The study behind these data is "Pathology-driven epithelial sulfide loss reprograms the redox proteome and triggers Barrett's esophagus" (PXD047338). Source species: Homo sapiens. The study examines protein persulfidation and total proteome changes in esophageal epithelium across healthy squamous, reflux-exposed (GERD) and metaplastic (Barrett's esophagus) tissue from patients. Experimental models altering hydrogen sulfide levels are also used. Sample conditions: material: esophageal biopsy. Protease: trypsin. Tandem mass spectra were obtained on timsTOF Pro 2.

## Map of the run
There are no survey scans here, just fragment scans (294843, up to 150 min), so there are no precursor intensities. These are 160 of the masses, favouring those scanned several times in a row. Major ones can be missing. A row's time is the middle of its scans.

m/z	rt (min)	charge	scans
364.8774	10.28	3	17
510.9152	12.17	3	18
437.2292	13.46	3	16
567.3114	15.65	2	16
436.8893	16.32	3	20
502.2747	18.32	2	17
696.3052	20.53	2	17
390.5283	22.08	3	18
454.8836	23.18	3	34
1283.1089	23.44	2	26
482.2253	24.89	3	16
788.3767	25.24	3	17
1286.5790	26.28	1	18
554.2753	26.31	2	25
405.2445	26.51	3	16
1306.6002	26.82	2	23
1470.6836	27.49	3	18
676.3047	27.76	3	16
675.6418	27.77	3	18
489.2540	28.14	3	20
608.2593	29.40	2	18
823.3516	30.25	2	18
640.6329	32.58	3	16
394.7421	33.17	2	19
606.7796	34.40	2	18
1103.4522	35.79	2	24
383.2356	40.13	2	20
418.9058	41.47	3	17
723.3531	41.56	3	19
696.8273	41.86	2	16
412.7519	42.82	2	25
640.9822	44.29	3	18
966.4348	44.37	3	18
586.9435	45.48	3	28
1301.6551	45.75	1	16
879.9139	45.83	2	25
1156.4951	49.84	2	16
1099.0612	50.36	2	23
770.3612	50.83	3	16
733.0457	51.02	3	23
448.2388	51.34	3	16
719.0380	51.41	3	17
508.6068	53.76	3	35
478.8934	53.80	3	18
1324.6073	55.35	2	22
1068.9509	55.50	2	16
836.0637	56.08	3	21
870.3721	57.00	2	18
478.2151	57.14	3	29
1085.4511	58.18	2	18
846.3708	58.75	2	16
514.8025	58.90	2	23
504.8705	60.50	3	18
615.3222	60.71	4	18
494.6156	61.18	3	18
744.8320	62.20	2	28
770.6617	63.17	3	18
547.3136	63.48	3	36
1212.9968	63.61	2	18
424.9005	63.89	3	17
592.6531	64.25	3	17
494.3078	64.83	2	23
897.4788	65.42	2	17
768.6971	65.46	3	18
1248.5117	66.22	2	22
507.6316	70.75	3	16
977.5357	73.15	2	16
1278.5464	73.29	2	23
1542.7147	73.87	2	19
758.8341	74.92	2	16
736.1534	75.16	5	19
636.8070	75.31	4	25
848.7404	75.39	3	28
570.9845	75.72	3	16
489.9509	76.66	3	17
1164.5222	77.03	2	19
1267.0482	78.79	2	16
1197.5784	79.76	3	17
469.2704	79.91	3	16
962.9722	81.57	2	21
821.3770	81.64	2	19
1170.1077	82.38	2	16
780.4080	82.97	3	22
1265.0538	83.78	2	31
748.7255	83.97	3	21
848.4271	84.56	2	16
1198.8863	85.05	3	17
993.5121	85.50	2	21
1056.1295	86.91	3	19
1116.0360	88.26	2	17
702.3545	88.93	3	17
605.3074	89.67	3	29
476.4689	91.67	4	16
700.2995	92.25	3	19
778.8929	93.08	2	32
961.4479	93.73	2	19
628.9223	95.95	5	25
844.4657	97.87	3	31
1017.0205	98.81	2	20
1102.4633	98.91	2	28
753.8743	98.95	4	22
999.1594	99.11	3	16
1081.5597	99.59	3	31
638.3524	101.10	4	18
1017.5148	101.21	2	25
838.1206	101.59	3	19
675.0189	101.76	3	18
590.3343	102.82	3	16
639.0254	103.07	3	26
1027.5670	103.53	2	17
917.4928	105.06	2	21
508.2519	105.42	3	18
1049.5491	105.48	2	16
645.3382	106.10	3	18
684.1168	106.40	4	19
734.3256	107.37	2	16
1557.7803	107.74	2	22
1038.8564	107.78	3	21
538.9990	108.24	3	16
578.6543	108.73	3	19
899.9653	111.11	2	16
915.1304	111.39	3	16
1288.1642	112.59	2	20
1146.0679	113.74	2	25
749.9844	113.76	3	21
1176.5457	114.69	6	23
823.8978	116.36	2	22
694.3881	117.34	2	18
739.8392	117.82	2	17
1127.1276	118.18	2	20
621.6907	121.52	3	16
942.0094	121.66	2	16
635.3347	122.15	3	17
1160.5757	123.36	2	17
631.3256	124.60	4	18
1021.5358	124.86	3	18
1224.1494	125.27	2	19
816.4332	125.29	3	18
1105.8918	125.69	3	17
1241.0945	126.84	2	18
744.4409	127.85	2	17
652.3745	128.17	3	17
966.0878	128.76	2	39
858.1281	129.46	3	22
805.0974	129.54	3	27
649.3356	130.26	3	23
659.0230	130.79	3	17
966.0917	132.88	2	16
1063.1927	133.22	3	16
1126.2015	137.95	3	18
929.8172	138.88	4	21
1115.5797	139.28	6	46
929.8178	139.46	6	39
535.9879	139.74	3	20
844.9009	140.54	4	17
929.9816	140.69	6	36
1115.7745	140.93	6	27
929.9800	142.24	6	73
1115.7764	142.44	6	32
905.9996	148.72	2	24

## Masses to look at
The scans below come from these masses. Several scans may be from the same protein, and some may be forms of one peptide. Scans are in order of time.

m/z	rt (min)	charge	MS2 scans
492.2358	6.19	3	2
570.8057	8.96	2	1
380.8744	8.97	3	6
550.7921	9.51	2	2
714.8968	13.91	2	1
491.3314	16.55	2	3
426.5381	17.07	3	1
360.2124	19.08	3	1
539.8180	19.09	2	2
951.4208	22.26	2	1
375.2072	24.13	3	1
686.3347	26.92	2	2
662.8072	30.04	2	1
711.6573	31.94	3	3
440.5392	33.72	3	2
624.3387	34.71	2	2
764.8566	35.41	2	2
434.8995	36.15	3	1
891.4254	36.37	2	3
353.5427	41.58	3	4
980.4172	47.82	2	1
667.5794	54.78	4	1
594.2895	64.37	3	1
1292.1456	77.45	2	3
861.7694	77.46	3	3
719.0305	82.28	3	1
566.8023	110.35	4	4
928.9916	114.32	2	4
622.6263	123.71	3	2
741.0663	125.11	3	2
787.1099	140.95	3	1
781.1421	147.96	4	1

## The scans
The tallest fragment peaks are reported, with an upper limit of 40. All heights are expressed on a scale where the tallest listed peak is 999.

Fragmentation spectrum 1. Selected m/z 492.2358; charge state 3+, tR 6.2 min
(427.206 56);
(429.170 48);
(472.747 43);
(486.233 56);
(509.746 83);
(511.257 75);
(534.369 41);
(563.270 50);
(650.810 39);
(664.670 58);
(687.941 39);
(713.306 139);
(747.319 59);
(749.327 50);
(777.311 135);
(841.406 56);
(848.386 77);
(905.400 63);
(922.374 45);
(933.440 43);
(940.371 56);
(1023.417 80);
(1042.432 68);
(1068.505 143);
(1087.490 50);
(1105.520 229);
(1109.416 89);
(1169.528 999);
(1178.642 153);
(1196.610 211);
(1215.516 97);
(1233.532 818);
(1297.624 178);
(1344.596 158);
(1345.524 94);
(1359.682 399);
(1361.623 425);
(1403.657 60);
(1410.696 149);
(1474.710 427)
Annotation:
y9: 1233.532
y10 +K: 1361.623
b8 2+: 509.746
y9-CH4SO: 1169.528
y9-H2O: 1215.516
y10-CH4SO: 1297.624
y10-NH3: 1344.596
precursor-H2O 3+: 486.233
precursor: 1474.710
Matches:
#1 LKTM(+15.99)RQEDYM(+15.99)K (0.90)
Protein: Desmoplakin (DSP, P15924)

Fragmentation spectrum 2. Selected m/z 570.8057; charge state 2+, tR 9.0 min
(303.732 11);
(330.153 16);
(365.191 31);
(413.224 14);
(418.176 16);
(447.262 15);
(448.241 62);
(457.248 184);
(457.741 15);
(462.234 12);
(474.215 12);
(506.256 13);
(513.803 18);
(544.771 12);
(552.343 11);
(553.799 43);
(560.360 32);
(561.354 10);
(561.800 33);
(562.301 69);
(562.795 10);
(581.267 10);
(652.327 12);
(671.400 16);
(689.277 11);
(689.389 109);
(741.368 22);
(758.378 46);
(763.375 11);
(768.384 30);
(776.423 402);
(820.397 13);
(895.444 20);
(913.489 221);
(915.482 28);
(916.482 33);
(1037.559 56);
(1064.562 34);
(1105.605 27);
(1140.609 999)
Annotation:
y4: 447.262
y5 +I: 560.360
y6 +E: 689.389
y7 +S: 776.423
y8 +H: 913.489
y8 2+: 457.248
b3 +NLH: 365.191
b5 +SE: 581.267
y8-H2O 2+: 448.241
b7-H2O: 763.375
b8-H2O: 820.397
precursor-H2O 2+: 561.800
precursor-NH3 2+: 562.301
precursor: 1140.609
Matches:
#1 NLHSEISGKR (0.99)
Protein: Desmoplakin (DSP, P15924)

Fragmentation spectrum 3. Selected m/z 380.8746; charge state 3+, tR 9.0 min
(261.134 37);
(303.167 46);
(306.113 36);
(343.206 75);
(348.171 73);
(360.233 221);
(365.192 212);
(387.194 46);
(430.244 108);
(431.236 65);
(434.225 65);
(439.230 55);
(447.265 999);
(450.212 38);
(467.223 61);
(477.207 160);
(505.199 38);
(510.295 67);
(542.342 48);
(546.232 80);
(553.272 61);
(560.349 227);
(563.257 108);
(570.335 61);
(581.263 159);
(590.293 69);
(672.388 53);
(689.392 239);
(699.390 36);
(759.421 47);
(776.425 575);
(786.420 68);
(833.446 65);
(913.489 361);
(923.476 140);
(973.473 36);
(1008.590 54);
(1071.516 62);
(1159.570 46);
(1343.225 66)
Same neutral mass as scan 2, in a different charge state and at about the same time. Shared peaks include scan 2's b3, b5, y4, y5, y6, y7 and y8.
Annotation:
y3 +GKR: 360.233
y4 +S: 447.265
y5 +I: 560.349
y6 +E: 689.392
y7 +S: 776.425
y8 +H: 913.489
b3 +NLH: 365.192
b5 +SE: 581.263
y3-NH3: 343.206
y4-NH3: 430.244
y5-H2O: 542.342
b5-H2O: 563.257
a5: 553.272
internal LHSE: 467.223
Matches:
#1 NLHSEISGKR (0.99)
Protein: Desmoplakin (DSP, P15924)

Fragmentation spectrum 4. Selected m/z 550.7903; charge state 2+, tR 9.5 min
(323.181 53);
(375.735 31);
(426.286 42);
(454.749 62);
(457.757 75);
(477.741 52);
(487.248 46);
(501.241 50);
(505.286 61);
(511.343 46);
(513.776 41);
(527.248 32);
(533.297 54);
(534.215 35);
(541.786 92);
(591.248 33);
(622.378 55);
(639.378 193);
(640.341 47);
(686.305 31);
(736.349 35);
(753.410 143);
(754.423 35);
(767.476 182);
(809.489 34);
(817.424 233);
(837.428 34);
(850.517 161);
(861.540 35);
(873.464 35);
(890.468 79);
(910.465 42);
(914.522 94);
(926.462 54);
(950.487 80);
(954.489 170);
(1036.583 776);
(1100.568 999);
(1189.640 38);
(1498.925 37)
Annotation:
y5: 639.378
y6 +K: 767.476
y7 +M(+15.99): 914.522
y7 2+: 457.757
b5: 591.248
b7 +LL: 817.424
b8 +H: 954.489
b8 2+: 477.741
y6-NH3 2+: 375.735
y7-CH4SO: 850.517
y8-NH3 2+: 513.776
b5-CH4SO: 527.248
b6-H2O: 686.305
precursor-H2O 2+: 541.786
Matches:
#1 GEM(+15.99)KELLHK (0.99)
Protein: Protein S100-A2 (S100A2, P29034)

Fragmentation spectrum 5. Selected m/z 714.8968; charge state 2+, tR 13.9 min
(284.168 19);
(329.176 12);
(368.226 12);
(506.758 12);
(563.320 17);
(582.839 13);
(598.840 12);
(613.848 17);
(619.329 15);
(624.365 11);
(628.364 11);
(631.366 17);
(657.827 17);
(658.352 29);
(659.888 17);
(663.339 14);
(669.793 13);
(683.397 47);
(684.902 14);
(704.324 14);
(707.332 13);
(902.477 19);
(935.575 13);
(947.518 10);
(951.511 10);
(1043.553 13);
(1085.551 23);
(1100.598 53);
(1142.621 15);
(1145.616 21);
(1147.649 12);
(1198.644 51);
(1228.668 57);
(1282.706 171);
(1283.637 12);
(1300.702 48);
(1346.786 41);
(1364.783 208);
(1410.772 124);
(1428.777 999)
Annotation:
y2 +HK: 284.168
y8: 1043.553
y10 +KG: 1228.668
y11 2+ +S: 658.352
b10: 1145.616
b11 +H: 1282.706
b4-H2O: 368.226
precursor: 1428.777
Matches:
#1 LSKGEM(+15.99)KELLHK (0.99)
Protein: Protein S100-A2 (S100A2, P29034)

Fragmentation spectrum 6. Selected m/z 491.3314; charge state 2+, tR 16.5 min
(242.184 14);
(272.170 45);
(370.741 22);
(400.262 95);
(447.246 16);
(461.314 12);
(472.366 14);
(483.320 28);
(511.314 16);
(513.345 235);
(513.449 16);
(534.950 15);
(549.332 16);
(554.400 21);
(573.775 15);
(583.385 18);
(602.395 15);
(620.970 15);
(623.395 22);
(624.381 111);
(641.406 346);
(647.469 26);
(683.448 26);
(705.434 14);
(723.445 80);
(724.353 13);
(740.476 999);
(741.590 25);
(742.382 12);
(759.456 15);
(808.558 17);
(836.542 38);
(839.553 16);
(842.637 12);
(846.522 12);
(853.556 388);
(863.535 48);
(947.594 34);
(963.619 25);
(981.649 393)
Annotation:
y2 +PR: 272.170
y3 +K: 400.262
y4 +L: 513.345
y5 +Q: 641.406
y6 +V: 740.476
y6 2+: 370.741
y7 +I: 853.556
b2 +KI: 242.184
y5-NH3: 624.381
y6-NH3: 723.445
y7-NH3: 836.542
precursor: 981.649
Matches:
#1 KIVQLKPR (0.99)
Protein: Desmoplakin (DSP, P15924)

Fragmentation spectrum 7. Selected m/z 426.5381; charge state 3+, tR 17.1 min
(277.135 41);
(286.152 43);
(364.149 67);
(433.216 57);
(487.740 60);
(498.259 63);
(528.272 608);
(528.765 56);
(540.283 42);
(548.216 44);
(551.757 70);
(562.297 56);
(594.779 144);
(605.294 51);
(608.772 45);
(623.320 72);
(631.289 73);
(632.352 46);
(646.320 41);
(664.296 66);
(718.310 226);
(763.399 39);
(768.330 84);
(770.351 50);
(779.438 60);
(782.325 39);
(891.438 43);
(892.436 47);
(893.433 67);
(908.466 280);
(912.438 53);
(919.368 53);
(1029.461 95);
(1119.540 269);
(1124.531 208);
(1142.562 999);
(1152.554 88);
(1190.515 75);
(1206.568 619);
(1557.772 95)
Annotation:
y4: 540.283
y8: 1119.540
y9 +S: 1206.568
y7-CH4SO: 908.466
y8-NH3 2+: 551.757
y9-H2O 2+: 594.779
internal SFE: 364.149
internal FER: 433.216
internal ERM(+15.99)D: 548.216
Matches:
#1 ASFERM(+15.99)DHLR (0.85)
#2 none of these (0.15)
Protein: Desmoplakin (DSP, P15924)

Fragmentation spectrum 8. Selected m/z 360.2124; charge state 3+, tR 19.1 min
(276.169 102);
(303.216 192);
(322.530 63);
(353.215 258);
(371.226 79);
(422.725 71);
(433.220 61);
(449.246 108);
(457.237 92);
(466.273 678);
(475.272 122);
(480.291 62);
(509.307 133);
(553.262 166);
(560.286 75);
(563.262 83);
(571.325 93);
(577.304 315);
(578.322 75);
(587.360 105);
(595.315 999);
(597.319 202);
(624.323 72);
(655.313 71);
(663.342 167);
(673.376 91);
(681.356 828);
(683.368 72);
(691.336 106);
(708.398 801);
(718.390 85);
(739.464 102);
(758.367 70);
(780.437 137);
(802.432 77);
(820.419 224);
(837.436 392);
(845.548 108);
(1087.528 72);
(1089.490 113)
Annotation:
y3 +YKR: 466.273
y4 +E: 595.315
y5 +L: 708.398
b3 +EKI: 371.226
y3-NH3: 449.246
y4-H2O: 577.304
b3-H2O: 353.215
Matches:
#1 EKILEYKR (0.98)
Protein: Desmoplakin (DSP, P15924)

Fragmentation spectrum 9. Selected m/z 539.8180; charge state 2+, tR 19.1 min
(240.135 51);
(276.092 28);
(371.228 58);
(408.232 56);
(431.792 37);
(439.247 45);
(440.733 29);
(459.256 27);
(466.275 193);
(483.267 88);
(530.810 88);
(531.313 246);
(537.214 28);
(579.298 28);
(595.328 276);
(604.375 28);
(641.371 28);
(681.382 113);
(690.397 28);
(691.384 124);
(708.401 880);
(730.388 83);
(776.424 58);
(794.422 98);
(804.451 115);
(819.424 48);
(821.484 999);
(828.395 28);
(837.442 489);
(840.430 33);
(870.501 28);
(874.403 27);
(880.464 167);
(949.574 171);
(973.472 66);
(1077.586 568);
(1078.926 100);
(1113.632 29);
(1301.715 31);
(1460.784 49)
The same neutral mass as scan 8, at another charge and at about the same time. Recurring here: that scan's b3, y3 and y5.
Annotation:
y3 +YKR: 466.275
y5 +LE: 708.401
y6 +I: 821.484
y7 +K: 949.574
b3 +EKI: 371.228
b6 +LEY: 776.424
y5-H2O: 690.397
y6-NH3: 804.451
b2-H2O: 240.135
precursor-H2O 2+: 530.810
Matches:
#1 EKILEYKR (0.99)
Protein: Desmoplakin (DSP, P15924)

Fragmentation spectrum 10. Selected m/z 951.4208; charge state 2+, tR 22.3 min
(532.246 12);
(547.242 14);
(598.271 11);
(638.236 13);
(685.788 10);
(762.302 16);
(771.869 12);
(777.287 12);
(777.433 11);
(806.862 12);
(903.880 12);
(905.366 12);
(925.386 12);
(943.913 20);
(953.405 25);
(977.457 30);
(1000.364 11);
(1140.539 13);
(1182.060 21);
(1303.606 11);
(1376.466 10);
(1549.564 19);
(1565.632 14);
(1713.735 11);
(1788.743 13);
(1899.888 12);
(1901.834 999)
Annotation:
y5: 547.242
y9: 977.457
y10 +Y: 1140.539
y12 2+ +DD: 685.788
y14 2+ +EL: 806.862
y15 +T: 1713.735
b7: 762.302
b8 +Y: 925.386
Matches:
#1 STTELDDYSTNKN(+0.98)GNNK (0.60)
#2 STTELDDYSTNKNGNN(+0.98)K (0.15)
#3 STTELDDYSTNKNGN(+0.98)NK (0.10)
#4 none of these (0.15)
The doubt is over which residue is modified.
Protein: LIM domain only protein 7 (LMO7, Q8WWI1), if the peptide is right

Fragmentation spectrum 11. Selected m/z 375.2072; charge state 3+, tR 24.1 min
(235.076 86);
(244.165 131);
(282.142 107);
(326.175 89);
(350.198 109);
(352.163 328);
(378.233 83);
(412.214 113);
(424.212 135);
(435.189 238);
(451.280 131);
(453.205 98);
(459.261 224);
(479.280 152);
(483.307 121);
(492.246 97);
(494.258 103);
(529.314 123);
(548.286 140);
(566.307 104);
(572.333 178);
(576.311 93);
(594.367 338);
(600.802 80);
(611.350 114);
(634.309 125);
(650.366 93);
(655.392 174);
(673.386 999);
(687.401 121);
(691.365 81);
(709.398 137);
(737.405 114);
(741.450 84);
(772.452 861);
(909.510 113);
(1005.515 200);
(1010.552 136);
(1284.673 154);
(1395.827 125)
Annotation:
y2 +PK: 244.165
y5 +PRP: 594.367
Matches:
#1 TLDEAPRPPK (0.60)
#2 none of these (0.40)
Protein: Misshapen-like kinase 1 (MINK1, Q8N4C8), if the peptide is right

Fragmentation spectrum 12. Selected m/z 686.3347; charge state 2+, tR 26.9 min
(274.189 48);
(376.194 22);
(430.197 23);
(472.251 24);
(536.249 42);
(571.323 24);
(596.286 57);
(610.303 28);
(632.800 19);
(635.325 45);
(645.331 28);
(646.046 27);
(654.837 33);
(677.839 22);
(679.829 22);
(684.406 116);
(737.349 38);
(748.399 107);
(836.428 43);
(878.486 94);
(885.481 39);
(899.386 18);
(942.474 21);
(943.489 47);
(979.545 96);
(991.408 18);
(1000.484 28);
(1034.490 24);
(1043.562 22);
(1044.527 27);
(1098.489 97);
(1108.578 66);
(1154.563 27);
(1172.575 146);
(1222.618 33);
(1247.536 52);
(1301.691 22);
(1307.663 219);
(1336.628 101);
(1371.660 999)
Annotation:
y2 +VR: 274.189
y4 +M(+15.99)D: 536.249
y5 +V: 635.325
y6 +L: 748.399
y8 +GH: 942.474
y10 +ET: 1172.575
b4: 430.197
b7 +GHL: 737.349
b8 +V: 836.428
b10 +M(+15.99)D: 1098.489
y4-CH4SO: 472.251
y5-CH4SO: 571.323
y6-CH4SO: 684.406
y8-CH4SO: 878.486
y10-CH4SO: 1108.578
y10-H2O: 1154.563
b10-CH4SO: 1034.490
Matches:
#1 AQETGHLVM(+15.99)DVR (0.99)
Protein: LIM domain only protein 7 (LMO7, Q8WWI1)

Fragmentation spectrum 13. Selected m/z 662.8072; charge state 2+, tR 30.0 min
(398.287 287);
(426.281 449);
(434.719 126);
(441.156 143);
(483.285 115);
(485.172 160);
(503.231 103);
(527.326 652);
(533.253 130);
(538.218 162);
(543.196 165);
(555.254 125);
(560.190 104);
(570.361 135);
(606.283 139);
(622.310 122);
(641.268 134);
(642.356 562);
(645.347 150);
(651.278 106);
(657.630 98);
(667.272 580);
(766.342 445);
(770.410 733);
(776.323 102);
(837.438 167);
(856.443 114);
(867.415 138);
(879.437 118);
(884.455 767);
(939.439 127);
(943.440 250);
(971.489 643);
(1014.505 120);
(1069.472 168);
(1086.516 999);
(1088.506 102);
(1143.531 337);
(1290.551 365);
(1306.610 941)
Annotation:
y4: 441.156
b4: 426.281
b5 +T: 527.326
b6 +D: 642.356
b7 +Q: 770.410
b8 +N: 884.455
b9 +S: 971.489
b10 +D: 1086.516
b11 +G: 1143.531
b8-NH3: 867.415
b10-NH3: 1069.472
a4: 398.287
Matches:
#1 RGVITDQNSDGY (0.99)
Protein: Desmoplakin (DSP, P15924)

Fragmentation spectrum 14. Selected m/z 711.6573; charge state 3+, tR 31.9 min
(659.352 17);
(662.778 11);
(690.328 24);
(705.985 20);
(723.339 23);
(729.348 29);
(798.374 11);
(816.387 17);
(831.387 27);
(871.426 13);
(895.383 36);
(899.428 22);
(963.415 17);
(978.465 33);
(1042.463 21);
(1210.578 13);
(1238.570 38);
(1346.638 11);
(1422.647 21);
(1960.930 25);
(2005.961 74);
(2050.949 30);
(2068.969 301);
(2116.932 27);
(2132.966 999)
Annotation:
y6: 723.339
y8 +GD: 895.383
y9 +F: 1042.463
b6: 729.348
b7 +S: 816.387
b8 +M(+15.99): 963.415
b10 +KF: 1238.570
y8-CH4SO: 831.387
b7-H2O: 798.374
a10: 1210.578
precursor-CH4SO 3+: 690.328
precursor-NH3 3+: 705.985
precursor: 2132.966
Matches:
#1 RQDSLESM(+15.99)KFGDSNTVM(+15.99)R (0.90)
Protein: Desmoplakin (DSP, P15924)

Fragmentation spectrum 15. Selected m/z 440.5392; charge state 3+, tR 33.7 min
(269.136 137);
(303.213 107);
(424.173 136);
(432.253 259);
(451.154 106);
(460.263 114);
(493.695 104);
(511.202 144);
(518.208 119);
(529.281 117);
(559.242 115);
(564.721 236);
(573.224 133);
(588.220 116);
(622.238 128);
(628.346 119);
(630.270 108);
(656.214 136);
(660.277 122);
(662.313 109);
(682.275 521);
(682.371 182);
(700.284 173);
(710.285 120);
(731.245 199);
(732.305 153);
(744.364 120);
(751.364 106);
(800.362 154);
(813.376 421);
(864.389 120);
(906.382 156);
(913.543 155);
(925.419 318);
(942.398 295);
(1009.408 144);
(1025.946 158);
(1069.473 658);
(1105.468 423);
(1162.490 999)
Annotation:
y2 +KR: 303.213
y5 +EDE(+23.96): 700.284
y6 +I: 813.376
y7 +E: 942.398
y8 +Y: 1105.468
b7: 864.389
y5-H2O: 682.275
Matches:
#1 LTYEIEDEKR + an aluminium ion in place of three protons (+23.958 Da) (site open) (0.90)
Protein: Desmoplakin (DSP, P15924)

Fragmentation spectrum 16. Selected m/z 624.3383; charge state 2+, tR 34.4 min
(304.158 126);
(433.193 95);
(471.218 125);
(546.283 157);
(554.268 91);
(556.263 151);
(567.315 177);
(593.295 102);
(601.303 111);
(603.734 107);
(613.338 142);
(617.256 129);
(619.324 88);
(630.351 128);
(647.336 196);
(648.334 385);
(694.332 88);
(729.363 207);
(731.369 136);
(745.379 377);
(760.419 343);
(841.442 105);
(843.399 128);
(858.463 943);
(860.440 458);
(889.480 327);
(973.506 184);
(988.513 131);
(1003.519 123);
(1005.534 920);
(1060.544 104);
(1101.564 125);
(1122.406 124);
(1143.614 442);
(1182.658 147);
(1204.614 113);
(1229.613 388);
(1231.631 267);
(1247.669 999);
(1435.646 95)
Annotation:
y5: 630.351
y6 +D: 745.379
y7 +L: 858.463
y8 +F: 1005.534
y9 2+ +K: 567.315
b8: 973.506
b9 +Q: 1101.564
y7-NH3: 841.442
y8-NH3: 988.513
b5-NH3: 601.303
b6-NH3: 729.363
b7-NH3: 843.399
precursor: 1247.669
internal LDQN: 471.218
Matches:
#1 NKFLDQNLQK (0.99)
Protein: Desmoplakin (DSP, P15924)

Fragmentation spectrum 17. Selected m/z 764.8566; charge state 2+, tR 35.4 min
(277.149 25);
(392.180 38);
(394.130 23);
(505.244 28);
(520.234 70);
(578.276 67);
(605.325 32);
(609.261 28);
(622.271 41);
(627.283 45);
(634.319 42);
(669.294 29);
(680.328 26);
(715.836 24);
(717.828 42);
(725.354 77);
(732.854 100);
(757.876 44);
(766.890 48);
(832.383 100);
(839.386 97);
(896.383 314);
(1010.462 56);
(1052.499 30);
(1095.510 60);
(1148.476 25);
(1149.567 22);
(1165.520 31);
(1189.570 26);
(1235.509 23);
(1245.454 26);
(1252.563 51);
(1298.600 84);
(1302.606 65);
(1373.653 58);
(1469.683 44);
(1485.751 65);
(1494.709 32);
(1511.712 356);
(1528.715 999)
Annotation:
y8: 896.383
y9 2+ +I: 505.244
y11 +DQ: 1252.563
b3 +YLD: 392.180
b4 +Q: 520.234
y8-CH4SO: 832.383
y11-NH3: 1235.509
precursor-CH4SO 2+: 732.854
Matches:
#1 YLDQIGNM(+15.99)TSSQR (0.90)
Protein: LIM domain only protein 7 (LMO7, Q8WWI1)

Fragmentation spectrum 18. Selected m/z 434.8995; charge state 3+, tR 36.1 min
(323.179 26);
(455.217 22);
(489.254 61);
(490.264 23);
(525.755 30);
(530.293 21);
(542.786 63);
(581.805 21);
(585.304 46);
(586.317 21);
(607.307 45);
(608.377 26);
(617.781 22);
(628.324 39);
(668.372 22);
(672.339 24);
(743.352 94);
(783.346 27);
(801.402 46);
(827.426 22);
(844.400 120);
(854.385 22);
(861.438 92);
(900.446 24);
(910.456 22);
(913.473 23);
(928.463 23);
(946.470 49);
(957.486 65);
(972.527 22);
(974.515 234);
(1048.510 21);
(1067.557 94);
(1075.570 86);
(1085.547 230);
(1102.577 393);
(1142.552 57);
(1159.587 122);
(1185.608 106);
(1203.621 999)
Annotation:
y3 +WQR: 489.254
y4 2+ +R: 323.179
y6 +TD: 861.438
y7 +L: 974.515
y8 +Q: 1102.577
y9 +T: 1203.621
y4-NH3: 628.324
y5-NH3: 743.352
y6-NH3: 844.400
y7-NH3: 957.486
y8-NH3: 1085.547
y8-H2O 2+: 542.786
y9-H2O: 1185.608
Matches:
#1 VTQLTDRWQR (0.99)
Protein: Desmoplakin (DSP, P15924)

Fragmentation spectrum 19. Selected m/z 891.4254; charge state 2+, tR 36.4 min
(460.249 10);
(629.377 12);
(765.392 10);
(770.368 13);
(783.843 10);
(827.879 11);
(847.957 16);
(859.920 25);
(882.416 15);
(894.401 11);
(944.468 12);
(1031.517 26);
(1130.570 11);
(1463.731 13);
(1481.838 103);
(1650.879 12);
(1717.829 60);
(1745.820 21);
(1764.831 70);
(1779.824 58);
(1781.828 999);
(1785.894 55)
Annotation:
y5: 629.377
y8 +AED: 944.468
y9 +S: 1031.517
y10 +V: 1130.570
y14 2+: 783.843
precursor-H2O 2+: 882.416
precursor: 1781.828
Matches:
#1 SKSM(+15.99)SDVSAEDVQNLR (0.90)
Protein: LIM domain only protein 7 (LMO7, Q8WWI1)

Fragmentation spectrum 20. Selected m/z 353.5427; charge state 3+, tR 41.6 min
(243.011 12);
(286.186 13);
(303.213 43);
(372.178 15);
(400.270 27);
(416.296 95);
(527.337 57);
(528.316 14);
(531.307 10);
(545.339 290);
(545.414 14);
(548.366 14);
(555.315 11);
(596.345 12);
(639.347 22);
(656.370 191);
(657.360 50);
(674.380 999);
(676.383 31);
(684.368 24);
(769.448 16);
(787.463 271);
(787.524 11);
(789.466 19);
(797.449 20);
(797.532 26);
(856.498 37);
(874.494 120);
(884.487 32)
Annotation:
y2 +KR: 303.213
y3 +L: 416.296
y4 +E: 545.339
y5 +E: 674.380
y6 +L: 787.463
y7 +S: 874.494
y2-NH3: 286.186
y4-NH3: 528.316
y5-H2O: 656.370
y5-NH3: 657.360
y6-H2O: 769.448
Matches:
#1 LASLEELKR (0.99)
Protein: Desmoplakin (DSP, P15924)

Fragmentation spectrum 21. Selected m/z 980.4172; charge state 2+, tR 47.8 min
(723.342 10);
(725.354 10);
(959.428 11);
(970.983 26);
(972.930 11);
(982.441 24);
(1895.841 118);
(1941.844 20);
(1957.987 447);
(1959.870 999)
Annotation:
y6: 723.342
Matches:
#1 (-17.03)-QDSLESM(+15.99)KFGDSNTVM(+15.99)R (0.60)
#2 none of these (0.40)
Protein: Desmoplakin (DSP, P15924), if the peptide is right

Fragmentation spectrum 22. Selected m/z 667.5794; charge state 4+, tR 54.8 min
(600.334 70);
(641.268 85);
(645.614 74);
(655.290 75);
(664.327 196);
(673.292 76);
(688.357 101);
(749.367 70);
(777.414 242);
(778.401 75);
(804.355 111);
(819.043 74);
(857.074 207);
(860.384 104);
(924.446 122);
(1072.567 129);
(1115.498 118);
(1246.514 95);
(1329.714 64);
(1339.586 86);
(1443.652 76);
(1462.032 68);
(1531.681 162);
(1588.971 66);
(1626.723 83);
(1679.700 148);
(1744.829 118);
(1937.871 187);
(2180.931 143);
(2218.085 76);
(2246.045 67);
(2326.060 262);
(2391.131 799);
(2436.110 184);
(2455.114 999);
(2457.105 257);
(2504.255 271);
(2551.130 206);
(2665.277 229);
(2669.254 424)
Annotation:
y5: 664.327
y6 +L: 777.414
y7 +M(+15.99): 924.446
y18: 2326.060
y19 +E: 2455.114
y19 3+: 819.043
y5-CH4SO: 600.334
y15-NH3: 1937.871
y20-NH3: 2551.130
Matches:
#1 VIETNRENDKQETWM(+15.99)LM(+15.99)ELQK (0.90)
Protein: Desmoplakin (DSP, P15924)

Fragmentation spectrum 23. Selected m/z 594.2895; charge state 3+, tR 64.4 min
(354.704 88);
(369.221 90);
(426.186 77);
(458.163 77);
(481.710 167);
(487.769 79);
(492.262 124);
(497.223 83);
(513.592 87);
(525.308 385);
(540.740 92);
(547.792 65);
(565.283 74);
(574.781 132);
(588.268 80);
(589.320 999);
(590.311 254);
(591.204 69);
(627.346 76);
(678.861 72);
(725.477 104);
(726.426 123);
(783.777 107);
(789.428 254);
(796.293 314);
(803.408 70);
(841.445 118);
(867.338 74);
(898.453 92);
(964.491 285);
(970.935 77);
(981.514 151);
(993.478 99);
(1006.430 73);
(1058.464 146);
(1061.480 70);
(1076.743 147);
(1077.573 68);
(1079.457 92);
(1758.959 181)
Annotation:
y4: 492.262
y5 +P: 589.320
y7 +SL: 789.428
y12 2+: 678.861
b10: 1079.457
b10-H3PO4: 981.514
b10-H2O: 1061.480
b11-H3PO4 2+: 547.792
b11-NH3 2+: 588.268
Matches:
#1 S(+79.97)ASVNKEPVSLPGIM(+15.99)R (0.40)
#2 SAS(+79.97)VNKEPVSLPGIM(+15.99)R (0.30)
#3 none of these (0.30)
The doubt is over which residue is modified.
Protein: LIM domain only protein 7 (LMO7, Q8WWI1), if the peptide is right

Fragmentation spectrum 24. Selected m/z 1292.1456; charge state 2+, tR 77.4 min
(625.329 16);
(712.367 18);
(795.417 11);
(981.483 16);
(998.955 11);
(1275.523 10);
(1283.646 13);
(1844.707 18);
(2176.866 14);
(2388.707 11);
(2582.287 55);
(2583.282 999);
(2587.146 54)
Annotation:
b6: 625.329
b7 +S: 712.367
b10 +TPA: 981.483
precursor-NH3 2+: 1283.646
precursor: 2583.282
Matches:
#1 TPNNVVSTPAPSPDASQLASSLSSQK (0.60)
#2 none of these (0.40)
Protein: LIM domain only protein 7 (LMO7, Q8WWI1), if the peptide is right

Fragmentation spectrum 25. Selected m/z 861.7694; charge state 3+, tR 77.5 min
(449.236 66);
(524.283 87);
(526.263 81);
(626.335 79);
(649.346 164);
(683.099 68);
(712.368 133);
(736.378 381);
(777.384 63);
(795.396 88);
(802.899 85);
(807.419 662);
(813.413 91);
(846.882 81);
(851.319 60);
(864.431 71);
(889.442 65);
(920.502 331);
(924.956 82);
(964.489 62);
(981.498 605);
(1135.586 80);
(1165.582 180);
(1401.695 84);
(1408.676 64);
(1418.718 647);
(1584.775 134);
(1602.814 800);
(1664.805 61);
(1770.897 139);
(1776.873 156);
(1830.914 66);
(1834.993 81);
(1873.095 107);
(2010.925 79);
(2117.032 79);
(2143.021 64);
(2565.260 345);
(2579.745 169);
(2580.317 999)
Annotation:
y4: 449.236
y6 +SL: 649.346
y7 +S: 736.378
y8 +A: 807.419
y9 +L: 920.502
y11 +SQ: 1135.586
y14 +PDA: 1418.718
y16 +PS: 1602.814
y18 +PA: 1770.897
b5: 526.263
b7 +VS: 712.368
b8 +T: 813.413
b10 +PA: 981.498
b12 +PS: 1165.582
b18: 1776.873
y14-NH3: 1401.695
y16-H2O: 1584.775
b8-H2O: 795.396
b10-NH3: 964.489
b19-NH3: 1830.914
b22-H2O: 2117.032
internal PNNVV: 524.283
Matches:
#1 TPNNVVSTPAPSPDASQLASSLSSQK (0.90)
Protein: LIM domain only protein 7 (LMO7, Q8WWI1)

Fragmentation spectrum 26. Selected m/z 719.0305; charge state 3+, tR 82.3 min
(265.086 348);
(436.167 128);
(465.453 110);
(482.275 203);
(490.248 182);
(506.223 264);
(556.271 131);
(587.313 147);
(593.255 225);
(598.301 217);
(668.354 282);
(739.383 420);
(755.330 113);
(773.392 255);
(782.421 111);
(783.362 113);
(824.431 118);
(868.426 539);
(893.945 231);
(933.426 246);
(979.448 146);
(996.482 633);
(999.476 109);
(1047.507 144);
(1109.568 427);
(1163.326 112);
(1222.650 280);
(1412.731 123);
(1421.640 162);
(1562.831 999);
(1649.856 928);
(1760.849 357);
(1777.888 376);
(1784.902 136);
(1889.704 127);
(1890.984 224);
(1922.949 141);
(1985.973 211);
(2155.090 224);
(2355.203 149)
Annotation:
y4: 482.275
y6 +AD: 668.354
y7 +A: 739.383
y8 +E: 868.426
y9 +Q: 996.482
y10 +L: 1109.568
y11 +I: 1222.650
y15: 1562.831
y16 +S: 1649.856
y17 +Q: 1777.888
y18 +I: 1890.984
b2 +TM(+31.99): 265.086
b4 +IQ: 506.223
b5 +S: 593.255
b9: 933.426
y9-NH3: 979.448
y15-NH3 2+: 773.392
Matches:
#1 TM(+31.99)IQSPSGVILQEAADVHAR (0.85)
#2 none of these (0.15)
Protein: Desmoplakin (DSP, P15924)

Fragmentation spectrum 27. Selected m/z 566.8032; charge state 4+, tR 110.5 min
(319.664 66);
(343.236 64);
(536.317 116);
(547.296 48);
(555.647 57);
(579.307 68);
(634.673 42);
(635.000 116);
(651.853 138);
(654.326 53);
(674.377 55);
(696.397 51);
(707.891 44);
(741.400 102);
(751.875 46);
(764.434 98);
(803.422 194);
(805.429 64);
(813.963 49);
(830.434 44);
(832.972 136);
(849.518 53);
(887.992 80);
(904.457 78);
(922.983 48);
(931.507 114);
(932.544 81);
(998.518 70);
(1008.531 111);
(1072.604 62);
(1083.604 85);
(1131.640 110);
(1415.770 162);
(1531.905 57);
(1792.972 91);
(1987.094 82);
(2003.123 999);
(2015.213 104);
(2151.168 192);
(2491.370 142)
Annotation:
y5: 674.377
y6 +E: 803.422
y7 +K: 931.507
y11 2+: 707.891
y12 2+ +L: 764.434
y13 2+ +H: 832.972
y13 3+: 555.647
y14 +Q: 1792.972
y16 +PL: 2003.123
y14-H2O 2+: 887.992
Matches:
#1 NM(+15.99)PLQHLLEQIKELEKER (0.90)
Protein: Desmoplakin (DSP, P15924)

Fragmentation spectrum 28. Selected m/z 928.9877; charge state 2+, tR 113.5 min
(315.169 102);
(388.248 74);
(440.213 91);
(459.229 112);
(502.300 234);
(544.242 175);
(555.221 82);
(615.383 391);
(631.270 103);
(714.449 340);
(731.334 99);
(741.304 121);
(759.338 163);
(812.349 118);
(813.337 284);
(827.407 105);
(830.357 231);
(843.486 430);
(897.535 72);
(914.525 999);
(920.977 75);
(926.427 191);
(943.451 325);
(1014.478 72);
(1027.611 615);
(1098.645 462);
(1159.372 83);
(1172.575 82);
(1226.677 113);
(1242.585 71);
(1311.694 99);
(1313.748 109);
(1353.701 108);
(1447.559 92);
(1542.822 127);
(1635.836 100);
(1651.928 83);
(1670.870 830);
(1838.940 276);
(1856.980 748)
Annotation:
y3 +QLK: 388.248
y4 +N: 502.300
y5 +L: 615.383
y6 +V: 714.449
y7 +E: 843.486
y8 +A: 914.525
y9 +I: 1027.611
y10 +A: 1098.645
y12 +SQ: 1313.748
y14 +ND: 1542.822
y15 +Q: 1670.870
b3 +SVQ: 315.169
b5 +ND: 544.242
b6 +S: 631.270
b7 +Q: 759.338
b8 +A: 830.357
b9 +I: 943.451
b10 +A: 1014.478
b12 +EV: 1242.585
b7-H2O: 741.304
b8-H2O: 812.349
b8-NH3: 813.337
b9-NH3: 926.427
a7: 731.334
precursor: 1856.980
Matches:
#1 SVQNDSQAIAEVLNQLK (0.99)
Protein: Desmoplakin (DSP, P15924)

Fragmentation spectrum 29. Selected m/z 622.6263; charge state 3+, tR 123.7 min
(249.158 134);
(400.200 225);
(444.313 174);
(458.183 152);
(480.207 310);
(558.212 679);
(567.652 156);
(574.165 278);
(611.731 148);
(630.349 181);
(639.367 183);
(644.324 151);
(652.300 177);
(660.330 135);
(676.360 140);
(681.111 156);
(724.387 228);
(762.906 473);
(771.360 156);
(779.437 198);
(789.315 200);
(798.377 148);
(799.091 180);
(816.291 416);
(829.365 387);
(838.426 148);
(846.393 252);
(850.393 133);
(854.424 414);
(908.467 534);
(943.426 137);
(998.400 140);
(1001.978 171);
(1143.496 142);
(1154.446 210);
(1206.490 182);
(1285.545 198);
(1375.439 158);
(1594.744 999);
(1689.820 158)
Annotation:
y6: 779.437
y7 +E: 908.467
y10 2+ +LE(+23.96)E: 652.300
y12 +YQ: 1594.744
b6: 676.360
b7 +E(+23.96): 829.365
y13-H2O: 1689.820
internal YQLE(+23.96): 558.212
Matches:
#1 SAIYQLEEEYENLLK with an aluminium ion in place of three protons (+23.958 Da); the site is not settled (0.40)
#2 none of these (0.60)
Protein: Desmoplakin (DSP, P15924), if the peptide is right

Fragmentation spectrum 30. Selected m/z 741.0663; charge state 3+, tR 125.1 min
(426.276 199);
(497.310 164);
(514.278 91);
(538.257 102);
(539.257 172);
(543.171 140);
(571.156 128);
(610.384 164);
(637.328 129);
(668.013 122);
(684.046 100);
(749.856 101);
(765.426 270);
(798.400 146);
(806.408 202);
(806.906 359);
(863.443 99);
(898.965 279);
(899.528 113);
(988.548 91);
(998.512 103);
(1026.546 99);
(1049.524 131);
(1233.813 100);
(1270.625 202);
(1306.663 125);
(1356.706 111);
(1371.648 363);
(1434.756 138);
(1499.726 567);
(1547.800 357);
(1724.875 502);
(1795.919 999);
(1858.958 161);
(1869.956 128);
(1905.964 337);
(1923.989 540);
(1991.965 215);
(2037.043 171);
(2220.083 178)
Annotation:
y4: 538.257
y5 +V: 637.328
y6 +K: 765.426
y12 2+: 749.856
y13 2+ +L: 806.408
y14 +I: 1724.875
y15 +A: 1795.919
y16 +Q: 1923.989
y17 +L: 2037.043
b4: 426.276
b5 +A: 497.310
b6 +I: 610.384
y11-CH4SO: 1306.663
y13-CH4SO: 1547.800
y16-H2O: 1905.964
y13 2+ isotope: 806.906
Matches:
#1 ALLQAILQTEDM(+15.99)LKVYEAR (0.99)
Protein: Desmoplakin (DSP, P15924)

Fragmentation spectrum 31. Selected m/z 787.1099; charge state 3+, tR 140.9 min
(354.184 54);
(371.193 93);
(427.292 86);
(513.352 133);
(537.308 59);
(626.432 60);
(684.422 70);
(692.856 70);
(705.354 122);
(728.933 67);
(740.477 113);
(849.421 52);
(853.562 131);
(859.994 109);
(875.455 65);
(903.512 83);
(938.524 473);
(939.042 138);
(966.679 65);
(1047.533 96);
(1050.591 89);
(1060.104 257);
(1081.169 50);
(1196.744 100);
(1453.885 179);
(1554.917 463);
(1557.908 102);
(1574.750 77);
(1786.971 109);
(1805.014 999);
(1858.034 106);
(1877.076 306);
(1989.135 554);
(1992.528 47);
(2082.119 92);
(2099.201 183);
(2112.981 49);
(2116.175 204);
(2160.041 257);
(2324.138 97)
Annotation:
y4: 513.352
y5 +I: 626.432
y6 +N: 740.477
y7 +L: 853.562
y7 2+: 427.292
y10 +ETL: 1196.744
y13 +SGL: 1453.885
y14 +T: 1554.917
y16 +SY: 1805.014
y17 2+ +A: 938.524
y18 +L: 1989.135
b3 +ELQ: 371.193
y17-H2O: 1858.034
y19-H2O: 2099.201
y19-NH3 2+: 1050.591
b5-H2O: 537.308
Matches:
#1 ELQLASYTSGLETLLNIPIKR (0.99)
Protein: Desmoplakin (DSP, P15924)

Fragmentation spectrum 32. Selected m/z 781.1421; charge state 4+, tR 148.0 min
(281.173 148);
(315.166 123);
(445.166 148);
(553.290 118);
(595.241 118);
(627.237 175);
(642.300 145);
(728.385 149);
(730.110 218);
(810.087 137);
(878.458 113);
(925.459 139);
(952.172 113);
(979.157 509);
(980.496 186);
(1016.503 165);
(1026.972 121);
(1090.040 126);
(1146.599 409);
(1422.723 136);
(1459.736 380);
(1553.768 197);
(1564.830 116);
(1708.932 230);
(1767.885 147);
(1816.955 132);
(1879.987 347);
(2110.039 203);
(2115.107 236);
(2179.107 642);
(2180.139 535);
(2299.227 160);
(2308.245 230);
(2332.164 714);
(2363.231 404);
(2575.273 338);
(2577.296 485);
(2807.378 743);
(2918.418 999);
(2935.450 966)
Relative to scan 28, this peptide measures about 1264.58 Da heavier. Recurring here: that scan's b3. Shifted by that mass: scan 28's y5 to 1879.987 (y16 here), y8 to 2179.107 (y19 here), y10 to 2363.231 (y21 here), y14 to 2807.378 (y25 here), y15 to 2935.450 (y26 here).
Annotation:
y11 2+: 642.300
y16: 1879.987
y19 +AEV: 2179.107
y20 2+ +I: 1146.599
y21 +A: 2363.231
y25: 2807.378
y26 +Q: 2935.450
y26 3+: 979.157
b3 +SVQ: 315.166
y19-CH4SO: 2115.107
y21-CH4SO: 2299.227
y26-NH3: 2918.418
y26-NH3 2+: 1459.736
internal QNDS: 445.166
Matches:
#1 SVQNDSQAIAEVLNQLKDM(+15.99)LANFRGSEK (0.90)
Protein: Desmoplakin (DSP, P15924)

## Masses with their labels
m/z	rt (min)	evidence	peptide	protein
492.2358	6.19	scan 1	LKTM(+15.99)RQEDYM(+15.99)K	DSP
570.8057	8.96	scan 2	NLHSEISGKR	DSP
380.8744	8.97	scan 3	NLHSEISGKR	DSP
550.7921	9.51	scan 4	GEM(+15.99)KELLHK	S100A2
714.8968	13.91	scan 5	LSKGEM(+15.99)KELLHK	S100A2
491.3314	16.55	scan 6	KIVQLKPR	DSP
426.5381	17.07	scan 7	ASFERM(+15.99)DHLR	DSP
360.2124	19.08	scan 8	EKILEYKR	DSP
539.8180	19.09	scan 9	EKILEYKR	DSP
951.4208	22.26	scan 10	STTELDDYSTNKN(+0.98)GNNK (uncertain)	LMO7, if the peptide is right
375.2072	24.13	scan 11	TLDEAPRPPK (uncertain)	MINK1, if the peptide is right
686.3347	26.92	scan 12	AQETGHLVM(+15.99)DVR	LMO7
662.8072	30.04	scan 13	RGVITDQNSDGY	DSP
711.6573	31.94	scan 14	RQDSLESM(+15.99)KFGDSNTVM(+15.99)R	DSP
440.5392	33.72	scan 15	LTYEIEDEKR plus an aluminium ion in place of three protons (+23.958 Da), site not determined	DSP
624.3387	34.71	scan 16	NKFLDQNLQK	DSP
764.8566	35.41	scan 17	YLDQIGNM(+15.99)TSSQR	LMO7
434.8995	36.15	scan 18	VTQLTDRWQR	DSP
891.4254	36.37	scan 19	SKSM(+15.99)SDVSAEDVQNLR	LMO7
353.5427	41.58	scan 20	LASLEELKR	DSP
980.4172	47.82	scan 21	(-17.03)-QDSLESM(+15.99)KFGDSNTVM(+15.99)R (uncertain)	DSP, if the peptide is right
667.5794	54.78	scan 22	VIETNRENDKQETWM(+15.99)LM(+15.99)ELQK	DSP
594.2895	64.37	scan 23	S(+79.97)ASVNKEPVSLPGIM(+15.99)R (only a guess)	LMO7, if the peptide is right
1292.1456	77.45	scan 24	TPNNVVSTPAPSPDASQLASSLSSQK (uncertain)	LMO7, if the peptide is right
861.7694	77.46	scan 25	TPNNVVSTPAPSPDASQLASSLSSQK	LMO7
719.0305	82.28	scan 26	TM(+31.99)IQSPSGVILQEAADVHAR	DSP
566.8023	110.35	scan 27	NM(+15.99)PLQHLLEQIKELEKER	DSP
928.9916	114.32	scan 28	SVQNDSQAIAEVLNQLK	DSP
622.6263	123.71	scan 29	SAIYQLEEEYENLLK, carrying an aluminium ion in place of three protons (+23.958 Da) at an undetermined site (only a guess)	DSP, if the peptide is right
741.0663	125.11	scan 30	ALLQAILQTEDM(+15.99)LKVYEAR	DSP
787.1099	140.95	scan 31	ELQLASYTSGLETLLNIPIKR	DSP
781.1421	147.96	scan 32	SVQNDSQAIAEVLNQLKDM(+15.99)LANFRGSEK	DSP

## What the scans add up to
- Scans 1, 2, 3, 6, 7, 8, 9, 13, 14, 15, 16, 18, 20, 22, 26, 27, 28, 30, 31 and 32: 18 peptides of Desmoplakin (DSP, P15924). These scans cover residues 45-56, 261-270, 408-433, 444-451, 568-578, 654-674, 711-738, 772-790, 860-869, 908-925, 932-941, 962-1002, 1055-1064, 1076-1084 and 1114-1123 of its 2871 residues. Scans 21 and 29 may belong here too.
- Scans 4 and 5: 2 peptides of Protein S100-A2 (S100A2, P29034). These scans cover residues 30-41 of its 98 residues.
- Scans 12, 17, 19 and 25: 4 peptides of LIM domain only protein 7 (LMO7, Q8WWI1). These scans cover residues 702-717, 949-974, 1111-1122 and 1440-1452 of its 1683 residues. Scans 10, 23 and 24 may belong here too.